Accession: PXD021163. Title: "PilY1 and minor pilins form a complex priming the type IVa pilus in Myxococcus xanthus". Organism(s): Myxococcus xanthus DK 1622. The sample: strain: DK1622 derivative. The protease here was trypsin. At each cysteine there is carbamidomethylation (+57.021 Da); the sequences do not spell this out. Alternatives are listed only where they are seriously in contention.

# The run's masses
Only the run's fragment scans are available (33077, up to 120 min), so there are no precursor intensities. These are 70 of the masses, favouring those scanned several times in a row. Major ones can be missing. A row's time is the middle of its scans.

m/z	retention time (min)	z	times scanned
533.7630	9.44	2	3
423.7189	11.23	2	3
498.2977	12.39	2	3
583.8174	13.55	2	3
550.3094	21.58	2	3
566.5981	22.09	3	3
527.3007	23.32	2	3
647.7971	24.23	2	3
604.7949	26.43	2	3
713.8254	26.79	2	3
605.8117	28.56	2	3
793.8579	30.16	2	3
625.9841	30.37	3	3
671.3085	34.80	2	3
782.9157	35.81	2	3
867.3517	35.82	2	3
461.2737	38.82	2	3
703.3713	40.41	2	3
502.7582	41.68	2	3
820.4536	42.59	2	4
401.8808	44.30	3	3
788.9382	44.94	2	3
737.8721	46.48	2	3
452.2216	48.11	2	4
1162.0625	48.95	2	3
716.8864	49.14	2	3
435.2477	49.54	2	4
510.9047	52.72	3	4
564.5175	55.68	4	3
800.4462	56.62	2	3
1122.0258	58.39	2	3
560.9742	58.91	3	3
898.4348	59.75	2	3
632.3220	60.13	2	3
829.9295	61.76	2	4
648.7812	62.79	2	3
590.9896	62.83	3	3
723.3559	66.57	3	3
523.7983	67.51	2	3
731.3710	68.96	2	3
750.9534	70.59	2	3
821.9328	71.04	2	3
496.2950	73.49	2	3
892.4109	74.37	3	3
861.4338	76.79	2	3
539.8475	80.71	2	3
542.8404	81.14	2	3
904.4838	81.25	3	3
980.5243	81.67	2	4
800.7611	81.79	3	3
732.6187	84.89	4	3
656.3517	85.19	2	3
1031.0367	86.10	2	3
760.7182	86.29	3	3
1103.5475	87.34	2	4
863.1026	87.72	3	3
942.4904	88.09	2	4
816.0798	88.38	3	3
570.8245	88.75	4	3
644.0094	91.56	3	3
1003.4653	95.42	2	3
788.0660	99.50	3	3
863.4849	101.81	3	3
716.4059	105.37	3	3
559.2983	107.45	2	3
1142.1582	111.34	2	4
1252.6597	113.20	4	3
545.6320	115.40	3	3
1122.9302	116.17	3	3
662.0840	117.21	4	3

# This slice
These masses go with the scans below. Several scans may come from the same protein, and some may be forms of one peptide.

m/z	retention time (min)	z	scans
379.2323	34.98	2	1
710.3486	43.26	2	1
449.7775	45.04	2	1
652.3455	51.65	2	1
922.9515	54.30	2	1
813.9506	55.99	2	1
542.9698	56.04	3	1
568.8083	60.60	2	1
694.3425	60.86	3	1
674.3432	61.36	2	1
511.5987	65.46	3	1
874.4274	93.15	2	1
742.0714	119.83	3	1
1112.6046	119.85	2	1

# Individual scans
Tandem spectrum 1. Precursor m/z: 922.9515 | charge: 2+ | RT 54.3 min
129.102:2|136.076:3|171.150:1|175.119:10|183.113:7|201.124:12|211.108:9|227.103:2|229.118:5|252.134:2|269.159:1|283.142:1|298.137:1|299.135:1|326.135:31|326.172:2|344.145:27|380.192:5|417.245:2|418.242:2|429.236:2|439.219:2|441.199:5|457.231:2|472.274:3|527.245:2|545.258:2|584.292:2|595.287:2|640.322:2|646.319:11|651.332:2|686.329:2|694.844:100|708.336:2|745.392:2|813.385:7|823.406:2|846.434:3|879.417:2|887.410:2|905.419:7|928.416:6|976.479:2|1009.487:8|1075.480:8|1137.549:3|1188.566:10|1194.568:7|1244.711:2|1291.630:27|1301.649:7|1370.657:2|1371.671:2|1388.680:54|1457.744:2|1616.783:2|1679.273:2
Peak labels: 175.119 is y1 +R, 417.245 is y3 +LE, 745.392 is y6 +QAE, 846.434 is y7 +T, 1009.487 is y8 +Y, 1137.549 is y9 +Q, 1194.568 is y10 +G, 1291.630 is y11 +P, 646.319 is y11++, 1388.680 is y12 +P, 694.844 is y12++, 1616.783 is y14 +DL, 229.118 is b2 +EV, 344.145 is b3 +D, 457.231 is b4 +L, 651.332 is b6 +PP, 1370.657 is y12-H2O, 1371.671 is y12-NH3, 686.329 is y12-NH3++, 211.108 is b2-H2O, 326.135 is b3-H2O, 439.219 is b4-H2O, 201.124 is a2, 429.236 is a4, 252.134 is int. PPG, 283.142 is int. PGQ, 326.172 is int. DLP, 380.192 is int. PPGQ, 136.076 is Imm-Y
Possible peptides:
* EVDLPPGQYTQAELER (very strong, 99%)
From: Development-specific protein S (tps, P02966) (or a close relative)
Apparently also in the isolation window: EATSGVILFDHEEVGSR, 2+, precursor 923.45. Ions: 418.242 is y4, 545.258 is b6, 813.385 is y7, 928.416 is y8, 1075.480 is y9, 1188.566 is y10, 1301.649 is y11, 1457.744 is y13

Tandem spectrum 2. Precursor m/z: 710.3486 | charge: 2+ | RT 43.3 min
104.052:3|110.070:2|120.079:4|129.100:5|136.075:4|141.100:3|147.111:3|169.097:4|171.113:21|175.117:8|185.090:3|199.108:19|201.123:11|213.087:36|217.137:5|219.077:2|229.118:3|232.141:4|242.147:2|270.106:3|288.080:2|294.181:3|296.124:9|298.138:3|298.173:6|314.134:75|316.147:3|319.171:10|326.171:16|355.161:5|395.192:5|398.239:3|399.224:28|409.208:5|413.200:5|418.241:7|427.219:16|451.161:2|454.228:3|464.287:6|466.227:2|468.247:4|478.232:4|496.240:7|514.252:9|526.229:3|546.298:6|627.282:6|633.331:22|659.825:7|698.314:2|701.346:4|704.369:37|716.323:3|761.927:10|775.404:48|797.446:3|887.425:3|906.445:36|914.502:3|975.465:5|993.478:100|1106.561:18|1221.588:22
Peak labels: 175.117 is y1 +R, 232.141 is y2 +G, 319.171 is y3 +S, 418.241 is y4 +V, 546.298 is y5 +Q, 633.331 is y6 +S, 704.369 is y7 +A, 775.404 is y8 +A, 906.445 is y9 +M, 993.478 is y10 +S, 1106.561 is y11 +I, 1221.588 is y12 +D, 659.825 is y13++ +P, 199.108 is b2 +TP, 314.134 is b3 +D, 427.219 is b4 +I, 514.252 is b5 +S, 716.323 is b7 +MA, 975.465 is y10-H2O, 296.124 is b3-H2O, 409.208 is b4-H2O, 496.240 is b5-H2O, 627.282 is b6-H2O, 698.314 is b7-H2O, 171.113 is a2, 399.224 is a4, 701.346 is precursor-H2O++, 201.123 is int. IS, 213.087 is int. PD, 229.118 is int. DI, 298.138 is int. DIS-H2O, 316.147 is int. DIS, 326.171 is int. PDI, 413.200 is int. PDIS, 104.052 is Imm-M
Possible peptides:
* TPDISMAASQVSGR (very strong, 99%)
From: Cytidylate kinase (cmk, Q1D557)

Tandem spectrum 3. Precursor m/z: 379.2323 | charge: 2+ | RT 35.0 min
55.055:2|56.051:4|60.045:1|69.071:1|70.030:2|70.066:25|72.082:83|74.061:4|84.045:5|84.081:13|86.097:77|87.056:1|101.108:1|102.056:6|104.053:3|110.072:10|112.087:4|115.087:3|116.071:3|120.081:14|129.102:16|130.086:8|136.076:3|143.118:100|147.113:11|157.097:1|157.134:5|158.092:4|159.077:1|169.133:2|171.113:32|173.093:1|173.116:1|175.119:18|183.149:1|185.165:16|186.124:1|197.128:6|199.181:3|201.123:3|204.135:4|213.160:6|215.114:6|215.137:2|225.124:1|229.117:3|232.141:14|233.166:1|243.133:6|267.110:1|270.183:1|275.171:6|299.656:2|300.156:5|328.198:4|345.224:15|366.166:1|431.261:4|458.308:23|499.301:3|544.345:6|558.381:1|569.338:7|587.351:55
Peak labels: 175.119 is y1 +R, 232.141 is y2 +G, 345.224 is y3 +L, 458.308 is y4 +L, 587.351 is y5 +E, 171.113 is b2 +AV, 300.156 is b3 +E, 158.092 is y1-NH3, 215.114 is y2-NH3, 328.198 is y3-NH3, 569.338 is y5-H2O, 143.118 is a2, 201.123 is int. VE-CO, 225.124 is int. EL-H2O, 229.117 is int. VE, 243.133 is int. EL, 72.082 is Imm-V, 84.045 is Imm-E-H2O, 86.097 is Imm-L/I, 102.056 is Imm-E, 112.087 is Imm-R-NH3
Possible peptides:
* AVELLGR (moderate, 70%)
* other (very weak, 30%)
From: Acyl-CoA dehydrogenase (MXAN_3978, Q1D5B5), if the peptide is right

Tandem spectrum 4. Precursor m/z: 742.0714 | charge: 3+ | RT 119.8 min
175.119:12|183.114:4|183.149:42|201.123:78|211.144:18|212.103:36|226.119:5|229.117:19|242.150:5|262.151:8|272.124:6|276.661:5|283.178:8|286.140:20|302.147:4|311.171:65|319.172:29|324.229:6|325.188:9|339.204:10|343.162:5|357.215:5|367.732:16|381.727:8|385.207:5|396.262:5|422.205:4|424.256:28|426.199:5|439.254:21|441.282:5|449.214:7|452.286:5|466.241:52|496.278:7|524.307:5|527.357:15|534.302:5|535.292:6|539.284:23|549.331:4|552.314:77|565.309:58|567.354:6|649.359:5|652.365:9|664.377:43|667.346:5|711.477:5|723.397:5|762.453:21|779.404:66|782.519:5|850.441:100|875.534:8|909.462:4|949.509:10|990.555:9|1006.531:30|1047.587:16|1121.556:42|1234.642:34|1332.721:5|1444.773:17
Peak labels: 175.119 is y1 +R, 262.151 is y2 +S, 319.172 is y3 +G, 466.241 is y4 +F, 565.309 is y5 +V, 664.377 is y6 +V, 779.404 is y7 +D, 850.441 is y8 +A, 949.509 is y9 +V, 1006.531 is y10 +G, 1121.556 is y11 +D, 1234.642 is y12 +I, 1444.773 is y14 +PI, 229.117 is b2 +DI, 539.284 is b5 +PNV, 652.365 is b6 +I, 990.555 is b9 +QPI, 302.147 is y3-NH3, 449.214 is y4-NH3, 422.205 is b4-H2O, 201.123 is a2, 183.149 is int. IP-CO, 211.144 is int. IP, 212.103 is int. PN, 226.119 is int. QP, 242.150 is int. IQ, 272.124 is int. DGV, 286.140 is int. IDG, 311.171 is int. PNV, 324.229 is int. PII, 325.188 is int. IPN, 339.204 is int. IQP, 343.162 is int. DGVA, 385.207 is int. IDGV, 424.256 is int. IPNV, 439.254 is int. PIID, 452.286 is int. IQPI, 496.278 is int. PIIDG, 552.314 is int. PNVIQ
Possible peptides:
* DIPNVIQPIIDGVADVVFGSR (very strong, 99%)
From: Glycosyl transferase, group 2 family protein (MXAN_6784, Q1CXH2)

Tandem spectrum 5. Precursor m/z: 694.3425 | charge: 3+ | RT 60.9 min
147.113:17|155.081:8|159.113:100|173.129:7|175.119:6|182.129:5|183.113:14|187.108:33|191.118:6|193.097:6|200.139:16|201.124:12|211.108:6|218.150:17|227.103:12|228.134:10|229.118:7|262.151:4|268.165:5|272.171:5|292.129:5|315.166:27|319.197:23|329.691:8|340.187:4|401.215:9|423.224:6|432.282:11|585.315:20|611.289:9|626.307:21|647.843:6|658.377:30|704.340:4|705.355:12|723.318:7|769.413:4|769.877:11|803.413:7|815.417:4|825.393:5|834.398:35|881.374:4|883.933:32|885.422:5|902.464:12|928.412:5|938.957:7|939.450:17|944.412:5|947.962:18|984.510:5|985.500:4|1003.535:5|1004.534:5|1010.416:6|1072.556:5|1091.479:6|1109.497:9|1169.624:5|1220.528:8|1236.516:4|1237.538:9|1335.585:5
Peak labels: 147.113 is y1 +K, 218.150 is y2 +A, 319.197 is y3 +T, 432.282 is y4 +I, 658.377 is y6 +PE, 329.691 is y6++, 647.843 is y11++, 705.355 is y12++ +D, 769.877 is y13++ +E, 834.398 is y14++ +E, 883.933 is y15++ +V, 947.962 is y16++ +Q, 187.108 is b2 +SV, 315.166 is b3 +Q, 200.139 is y2-H2O, 201.124 is y2-NH3, 769.413 is y7-H2O, 825.393 is y14-H2O++, 938.957 is y16-H2O++, 939.450 is y16-NH3++, 159.113 is a2, 211.108 is int. VE-H2O, 227.103 is int. EP, 228.134 is int. VQ, 229.118 is int. VE, 340.187 is int. PEI
Possible peptides:
* SVQVEEDRFGFEPEITAK (very strong, 99%)
From: Glycosyl transferase, group 2 family protein (MXAN_6784, Q1CXH2)

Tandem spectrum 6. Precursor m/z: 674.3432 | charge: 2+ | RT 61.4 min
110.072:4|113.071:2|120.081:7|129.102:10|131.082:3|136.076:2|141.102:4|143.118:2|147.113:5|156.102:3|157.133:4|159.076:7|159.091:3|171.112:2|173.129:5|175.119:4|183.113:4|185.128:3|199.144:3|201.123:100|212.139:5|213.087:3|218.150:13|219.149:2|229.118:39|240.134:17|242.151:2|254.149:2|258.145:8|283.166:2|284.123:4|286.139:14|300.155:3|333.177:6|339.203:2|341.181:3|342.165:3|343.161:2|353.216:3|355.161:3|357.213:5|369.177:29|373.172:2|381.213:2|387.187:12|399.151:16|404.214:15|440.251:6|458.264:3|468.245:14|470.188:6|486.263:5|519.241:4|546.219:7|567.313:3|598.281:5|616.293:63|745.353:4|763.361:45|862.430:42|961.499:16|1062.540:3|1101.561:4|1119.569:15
Peak labels: 147.113 is y1 +K, 218.150 is y2 +A, 333.177 is y3 +D, 404.214 is y4 +A, 519.241 is y5 +D, 616.293 is y6 +P, 763.361 is y7 +F, 862.430 is y8 +V, 961.499 is y9 +V, 1062.540 is y10 +T, 1119.569 is y11 +G, 229.118 is b2 +DI, 286.139 is b3 +G, 387.187 is b4 +T, 129.102 is y1-H2O, 598.281 is y6-H2O, 745.353 is y7-H2O, 1101.561 is y11-H2O, 369.177 is b4-H2O, 468.245 is b5-H2O, 567.313 is b6-H2O, 201.123 is a2, 258.145 is a3, 131.082 is int. GT-CO, 143.118 is int. IG-CO, 159.076 is int. GT, 171.112 is int. IG, 199.144 is int. VV, 213.087 is int. PD, 284.123 is int. PDA, 357.213 is int. GTVV, 399.151 is int. PDAD, 470.188 is int. PDADA, 120.081 is Imm-F
Possible peptides:
* DIGTVVFPDADAK (very strong, 99%)
From: Cytidylate kinase (cmk, Q1D557)

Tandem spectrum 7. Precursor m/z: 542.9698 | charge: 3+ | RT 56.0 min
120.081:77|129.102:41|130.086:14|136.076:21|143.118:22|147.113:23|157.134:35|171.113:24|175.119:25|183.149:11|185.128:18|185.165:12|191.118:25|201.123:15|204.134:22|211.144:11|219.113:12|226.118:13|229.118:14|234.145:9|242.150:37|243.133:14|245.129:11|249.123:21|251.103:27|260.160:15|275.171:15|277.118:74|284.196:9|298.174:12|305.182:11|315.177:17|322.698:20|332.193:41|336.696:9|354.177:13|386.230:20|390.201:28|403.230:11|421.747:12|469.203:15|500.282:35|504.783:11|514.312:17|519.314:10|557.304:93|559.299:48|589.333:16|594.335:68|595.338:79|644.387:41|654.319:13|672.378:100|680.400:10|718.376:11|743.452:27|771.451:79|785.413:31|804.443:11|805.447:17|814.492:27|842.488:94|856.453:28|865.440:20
Peak labels: 147.113 is y1 +K, 204.134 is y2 +G, 275.171 is y3 +A, 332.193 is y4 +G, 403.230 is y5 +A, 500.282 is y6 +P, 557.304 is y7 +G, 785.413 is y9 +ID, 856.453 is y10 +A, 315.177 is b3 +SAR, 559.299 is b5 +PF, 672.378 is b6 +I, 336.696 is b6++, 771.451 is b7 +V, 386.230 is b7++, 842.488 is b8 +A, 421.747 is b8++, 129.102 is y1-H2O, 130.086 is y1-NH3, 654.319 is y8-H2O, 644.387 is a6, 743.452 is a7, 814.492 is a8, 143.118 is int. VA-CO, 157.134 is int. AI-CO, 171.113 is int. VA, 185.128 is int. AI, 201.123 is int. ID-CO, 226.118 is int. GPA, 229.118 is int. ID, 245.129 is int. PF, 284.196 is int. IVA, 354.177 is int. PAGAG, 514.312 is int. RPFI, 120.081 is Imm-F
Possible peptides:
* SARPFIVAIDGPAGAGK (very strong, 99%)
From: Cytidylate kinase (cmk, Q1D557)

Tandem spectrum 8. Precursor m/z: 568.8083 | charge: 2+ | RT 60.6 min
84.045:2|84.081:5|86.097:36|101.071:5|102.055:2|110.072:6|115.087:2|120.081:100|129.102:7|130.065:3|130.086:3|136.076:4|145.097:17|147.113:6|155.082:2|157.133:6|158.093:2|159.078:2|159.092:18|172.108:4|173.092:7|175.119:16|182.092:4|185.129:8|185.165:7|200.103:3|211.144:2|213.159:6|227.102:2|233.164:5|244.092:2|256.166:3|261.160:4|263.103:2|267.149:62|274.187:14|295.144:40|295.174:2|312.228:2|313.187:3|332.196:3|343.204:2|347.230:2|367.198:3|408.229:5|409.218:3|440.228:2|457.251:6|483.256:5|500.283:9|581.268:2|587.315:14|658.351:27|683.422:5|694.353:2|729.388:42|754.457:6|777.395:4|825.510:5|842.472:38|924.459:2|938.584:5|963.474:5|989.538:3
Peak labels: 175.119 is y1 +R, 274.187 is y2 +V, 500.283 is y4 +PE, 587.315 is y5 +S, 658.351 is y6 +A, 729.388 is y7 +A, 842.472 is y8 +L, 989.538 is y9 +F, 295.144 is b2 +FF, 408.229 is b3 +L, 158.093 is y1-NH3, 483.256 is y4-NH3, 267.149 is a2, 157.133 is int. LA-CO, 159.078 is int. AS, 185.129 is int. LA, 227.102 is int. PE, 233.164 is int. FL-CO, 256.166 is int. LAA, 261.160 is int. FL, 332.196 is int. FLA, 84.045 is Imm-E-H2O, 86.097 is Imm-L/I, 102.055 is Imm-E, 120.081 is Imm-F
Possible peptides:
* FFLAASPEVR (very strong, 99%)
From: Cytidylate kinase (cmk, Q1D557)
Apparently also in the isolation window: QALAALLPNAR, 2+, precursor 569.34. Ions: 200.103 is b2, 313.187 is b3, 457.251 is y4, 683.422 is y6, 754.457 is y7

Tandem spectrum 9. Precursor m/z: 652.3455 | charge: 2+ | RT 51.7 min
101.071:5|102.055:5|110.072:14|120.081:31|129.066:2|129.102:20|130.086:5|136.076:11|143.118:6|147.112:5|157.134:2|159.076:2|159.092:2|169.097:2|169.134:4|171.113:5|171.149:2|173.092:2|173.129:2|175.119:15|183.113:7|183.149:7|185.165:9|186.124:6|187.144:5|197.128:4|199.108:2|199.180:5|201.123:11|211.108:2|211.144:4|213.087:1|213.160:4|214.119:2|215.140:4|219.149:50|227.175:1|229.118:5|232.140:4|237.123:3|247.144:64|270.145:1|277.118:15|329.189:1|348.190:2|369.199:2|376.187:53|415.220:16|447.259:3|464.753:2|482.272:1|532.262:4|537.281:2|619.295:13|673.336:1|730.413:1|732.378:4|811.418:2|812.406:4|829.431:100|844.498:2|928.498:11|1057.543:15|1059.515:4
Peak labels: 175.119 is y1 +R, 232.140 is y2 +G, 369.199 is y3 +H, 532.262 is y4 +Y, 619.295 is y5 +S, 732.378 is y6 +I, 829.431 is y7 +P, 415.220 is y7++, 928.498 is y8 +V, 464.753 is y8++, 1057.543 is y9 +E, 247.144 is b2 +VF, 376.187 is b3 +E, 811.418 is y7-H2O, 812.406 is y7-NH3, 219.149 is a2, 348.190 is a3, 169.134 is int. VP-CO, 173.129 is int. IS-CO, 183.113 is int. IS-H2O, 183.149 is int. PI-CO, 197.128 is int. VP, 201.123 is int. IS, 211.108 is int. EV-H2O, 211.144 is int. PI, 229.118 is int. EV, 277.118 is int. FE, 102.055 is Imm-E, 110.072 is Imm-H, 120.081 is Imm-F, 136.076 is Imm-Y
Possible peptides:
* VFEVPISYHGR (very strong, 99%)
From: Glycosyl transferase, group 2 family protein (MXAN_6784, Q1CXH2)

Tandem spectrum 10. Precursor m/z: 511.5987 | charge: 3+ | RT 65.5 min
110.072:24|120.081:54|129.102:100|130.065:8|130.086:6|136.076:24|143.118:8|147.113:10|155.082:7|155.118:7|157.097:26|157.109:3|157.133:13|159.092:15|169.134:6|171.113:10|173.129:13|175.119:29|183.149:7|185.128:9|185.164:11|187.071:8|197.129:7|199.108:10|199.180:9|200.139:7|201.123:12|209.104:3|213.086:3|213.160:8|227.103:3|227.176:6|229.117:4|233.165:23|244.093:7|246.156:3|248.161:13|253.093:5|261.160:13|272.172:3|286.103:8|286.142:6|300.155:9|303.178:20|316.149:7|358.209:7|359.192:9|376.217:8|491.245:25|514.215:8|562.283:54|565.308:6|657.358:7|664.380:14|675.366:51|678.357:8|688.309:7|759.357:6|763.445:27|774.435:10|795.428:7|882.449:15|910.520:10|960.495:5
Peak labels: 147.113 is y1 +K, 248.161 is y2 +T, 376.217 is y3 +Q, 491.245 is y4 +D, 562.283 is y5 +A, 675.366 is y6 +L, 774.435 is y7 +V, 960.495 is y9 +DA, 157.097 is b2 +GV, 286.142 is b3 +E, 688.309 is b7, 759.357 is b8 +A, 130.086 is y1-NH3, 358.209 is y3-H2O, 359.192 is y3-NH3, 657.358 is y6-H2O, 129.102 is a2, 143.118 is int. AV-CO, 157.133 is int. LA-CO, 171.113 is int. AV, 173.129 is int. SL-CO, 185.128 is int. LA, 185.164 is int. VL-CO, 187.071 is int. DA, 201.123 is int. SL, 213.160 is int. VL, 229.117 is int. VE, 244.093 is int. DQ, 300.155 is int. LDA, 316.149 is int. VES
Possible peptides:
* GVESSLDAVLADQTK (very strong, 99%)
From: Cytidylate kinase (cmk, Q1D557)

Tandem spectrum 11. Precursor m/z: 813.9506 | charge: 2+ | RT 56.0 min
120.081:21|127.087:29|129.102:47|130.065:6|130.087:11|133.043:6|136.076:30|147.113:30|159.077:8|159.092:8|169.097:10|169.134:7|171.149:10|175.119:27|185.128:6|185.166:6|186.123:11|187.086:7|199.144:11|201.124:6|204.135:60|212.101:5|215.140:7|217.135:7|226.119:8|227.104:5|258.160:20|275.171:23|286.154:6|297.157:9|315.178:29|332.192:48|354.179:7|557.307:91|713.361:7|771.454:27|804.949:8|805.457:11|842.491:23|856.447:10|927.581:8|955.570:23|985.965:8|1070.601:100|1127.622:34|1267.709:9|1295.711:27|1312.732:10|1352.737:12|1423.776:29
Same neutral mass as scan 7, at another charge and at about the same time. Recurring here: that scan's b7, b8, y1, y2, y3, y4, y7 and y10.
Peak labels: 147.113 is y1 +K, 204.135 is y2 +G, 275.171 is y3 +A, 332.192 is y4 +G, 557.307 is y7 +GPA, 856.447 is y10 +AID, 1312.732 is y14, 159.077 is b2 +SA, 315.178 is b3 +R, 771.454 is b7, 842.491 is b8 +A, 955.570 is b9 +I, 1070.601 is b10 +D, 1127.622 is b11 +G, 1295.711 is b13 +PA, 1352.737 is b14 +G, 1423.776 is b15 +A, 129.102 is y1-H2O, 130.087 is y1-NH3, 186.123 is y2-H2O, 927.581 is a9, 804.949 is precursor-H2O++, 169.097 is int. PA, 185.128 is int. AI, 226.119 is int. GPA, 297.157 is int. PAGA, 354.179 is int. PAGAG, 120.081 is Imm-F, 805.457 is precursor-H2O++ isotope
Possible peptides:
* SARPFIVAIDGPAGAGK (very strong, 99%)
From: Cytidylate kinase (cmk, Q1D557)

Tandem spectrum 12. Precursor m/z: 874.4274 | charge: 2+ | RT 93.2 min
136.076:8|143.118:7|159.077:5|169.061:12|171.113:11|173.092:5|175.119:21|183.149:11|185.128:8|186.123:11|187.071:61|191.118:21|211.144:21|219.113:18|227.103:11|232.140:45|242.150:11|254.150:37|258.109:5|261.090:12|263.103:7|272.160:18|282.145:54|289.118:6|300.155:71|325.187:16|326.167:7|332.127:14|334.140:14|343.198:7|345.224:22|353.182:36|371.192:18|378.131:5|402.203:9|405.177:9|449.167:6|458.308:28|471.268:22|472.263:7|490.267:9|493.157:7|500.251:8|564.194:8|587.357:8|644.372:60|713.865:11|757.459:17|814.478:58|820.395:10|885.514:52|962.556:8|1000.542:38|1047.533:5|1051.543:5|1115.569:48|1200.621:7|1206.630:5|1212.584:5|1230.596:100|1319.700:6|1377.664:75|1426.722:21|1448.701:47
Peak labels: 175.119 is y1 +R, 232.140 is y2 +G, 345.224 is y3 +L, 458.308 is y4 +L, 587.357 is y5 +E, 644.372 is y6 +G, 757.459 is y7 +L, 814.478 is y8 +G, 885.514 is y9 +A, 1000.542 is y10 +D, 1115.569 is y11 +D, 1230.596 is y12 +D, 1377.664 is y13 +F, 1448.701 is y14 +A, 187.071 is b2 +EG, 300.155 is b3 +I, 371.192 is b4 +A, 1212.584 is y12-H2O, 169.061 is b2-H2O, 282.145 is b3-H2O, 353.182 is b4-H2O, 500.251 is b5-H2O, 159.077 is a2, 272.160 is a3, 343.198 is a4, 143.118 is int. GI-CO, 171.113 is int. GI, 185.128 is int. IA, 191.118 is int. AF-CO, 219.113 is int. AF, 242.150 is int. GIA, 263.103 is int. FD, 334.140 is int. AFD, 378.131 is int. FDD, 449.167 is int. AFDD, 493.157 is int. FDDD
Possible peptides:
* EGIAFDDDAGLGELLGR (very strong, 99%)
From: Cytidylate kinase (cmk, Q1D557)

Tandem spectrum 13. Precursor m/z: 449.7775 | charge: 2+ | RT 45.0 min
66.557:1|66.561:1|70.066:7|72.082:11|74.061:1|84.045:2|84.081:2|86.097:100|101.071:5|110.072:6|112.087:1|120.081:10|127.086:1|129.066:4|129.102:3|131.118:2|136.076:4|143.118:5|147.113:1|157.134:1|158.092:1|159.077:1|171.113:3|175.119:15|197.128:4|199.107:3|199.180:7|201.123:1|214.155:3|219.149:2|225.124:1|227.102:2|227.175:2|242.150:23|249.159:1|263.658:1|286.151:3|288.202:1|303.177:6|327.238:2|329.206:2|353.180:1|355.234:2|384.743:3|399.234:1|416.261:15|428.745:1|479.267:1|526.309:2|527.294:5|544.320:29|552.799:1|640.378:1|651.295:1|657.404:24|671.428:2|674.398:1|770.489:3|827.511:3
Peak labels: 175.119 is y1 +R, 303.177 is y2 +Q, 416.261 is y3 +L, 544.320 is y4 +Q, 657.404 is y5 +L, 329.206 is y5++, 770.489 is y6 +L, 827.511 is y7 +G, 129.066 is b2 +AG, 242.150 is b3 +L, 355.234 is b4 +L, 158.092 is y1-NH3, 286.151 is y2-NH3, 399.234 is y3-NH3, 526.309 is y4-H2O, 527.294 is y4-NH3, 640.378 is y5-NH3, 101.071 is a2, 214.155 is a3, 327.238 is a4, 143.118 is int. GL-CO, 171.113 is int. GL, 199.180 is int. LL-CO, 227.175 is int. LL, 84.045 is Imm-Q-NH3, 86.097 is Imm-L/I, 112.087 is Imm-R-NH3
Possible peptides:
* AGLLQLQR (very strong, 99%)
From: Cytidylate kinase (cmk, Q1D557)

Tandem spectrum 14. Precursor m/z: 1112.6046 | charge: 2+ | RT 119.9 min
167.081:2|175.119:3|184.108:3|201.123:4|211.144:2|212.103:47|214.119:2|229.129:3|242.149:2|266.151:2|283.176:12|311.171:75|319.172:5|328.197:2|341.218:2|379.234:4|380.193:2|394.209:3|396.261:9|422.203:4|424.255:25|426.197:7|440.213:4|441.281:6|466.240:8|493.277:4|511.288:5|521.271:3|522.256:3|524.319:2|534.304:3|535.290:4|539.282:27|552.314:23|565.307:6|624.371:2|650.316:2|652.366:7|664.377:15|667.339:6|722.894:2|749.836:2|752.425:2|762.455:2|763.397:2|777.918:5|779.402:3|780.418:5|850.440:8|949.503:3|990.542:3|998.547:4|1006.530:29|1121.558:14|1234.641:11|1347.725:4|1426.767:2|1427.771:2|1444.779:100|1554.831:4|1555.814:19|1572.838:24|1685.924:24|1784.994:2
The same neutral mass as scan 4, at another charge and at about the same time. The peaks in common include that scan's y6, y7, y8, y9, y10, y11, y12 and y14.
Peak labels: 175.119 is y1 +R, 319.172 is y3 +GS, 466.240 is y4 +F, 565.307 is y5 +V, 664.377 is y6 +V, 779.402 is y7 +D, 850.440 is y8 +A, 949.503 is y9 +V, 1006.530 is y10 +G, 1121.558 is y11 +D, 1234.641 is y12 +I, 1347.725 is y13 +I, 1444.779 is y14 +P, 722.894 is y14++, 1572.838 is y15 +Q, 1685.924 is y16 +I, 1784.994 is y17 +V, 998.547 is y19++ +PN, 440.213 is b4, 539.282 is b5 +V, 652.366 is b6 +I, 780.418 is b7 +Q, 1426.767 is y14-H2O, 1554.831 is y15-H2O, 1555.814 is y15-NH3, 777.918 is y15-H2O++, 422.203 is b4-H2O, 521.271 is b5-H2O, 522.256 is b5-NH3, 763.397 is b7-NH3, 201.123 is a2, 511.288 is a5, 624.371 is a6, 752.425 is a7, 184.108 is int. PN-CO, 211.144 is int. IP, 212.103 is int. PN, 214.119 is int. NV, 242.149 is int. IQ, 311.171 is int. PNV, 341.218 is int. VIQ, 424.255 is int. IPNV, 552.314 is int. PNVIQ, 1427.771 is y14-H2O isotope
Possible peptides:
* DIPNVIQPIIDGVADVVFGSR (very strong, 99%)
From: Glycosyl transferase, group 2 family protein (MXAN_6784, Q1CXH2)

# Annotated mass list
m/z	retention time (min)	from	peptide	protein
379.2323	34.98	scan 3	AVELLGR (uncertain)	Acyl-CoA dehydrogenase (Q1D5B5), if the peptide is right
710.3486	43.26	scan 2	TPDISMAASQVSGR	cmk
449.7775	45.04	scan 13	AGLLQLQR	cmk
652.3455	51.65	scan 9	VFEVPISYHGR	Glycosyl transferase, group 2 family protein (Q1CXH2)
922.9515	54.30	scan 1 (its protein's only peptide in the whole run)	EVDLPPGQYTQAELER	tps (or a close relative) (rests on one peptide)
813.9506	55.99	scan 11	SARPFIVAIDGPAGAGK	cmk
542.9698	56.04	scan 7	SARPFIVAIDGPAGAGK	cmk
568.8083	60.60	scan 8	FFLAASPEVR	cmk
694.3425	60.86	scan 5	SVQVEEDRFGFEPEITAK	Glycosyl transferase, group 2 family protein (Q1CXH2)
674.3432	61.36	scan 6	DIGTVVFPDADAK	cmk
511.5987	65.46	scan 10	GVESSLDAVLADQTK	cmk
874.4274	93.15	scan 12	EGIAFDDDAGLGELLGR	cmk
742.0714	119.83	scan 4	DIPNVIQPIIDGVADVVFGSR	Glycosyl transferase, group 2 family protein (Q1CXH2)
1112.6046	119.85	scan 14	DIPNVIQPIIDGVADVVFGSR	Glycosyl transferase, group 2 family protein (Q1CXH2)

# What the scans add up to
- Scans 2, 6, 7, 8, 10, 11, 12 and 13: 7 peptides of Cytidylate kinase (cmk, Q1D557). These scans cover residues 2-18, 50-66, 93-106, 111-118, 134-156 and 168-182 of its 230 residues.
- Scans 4, 5, 9 and 14: 3 peptides of Glycosyl transferase, group 2 family protein (MXAN_6784, Q1CXH2). These scans cover residues 108-128, 177-194 and 202-212 of its 239 residues.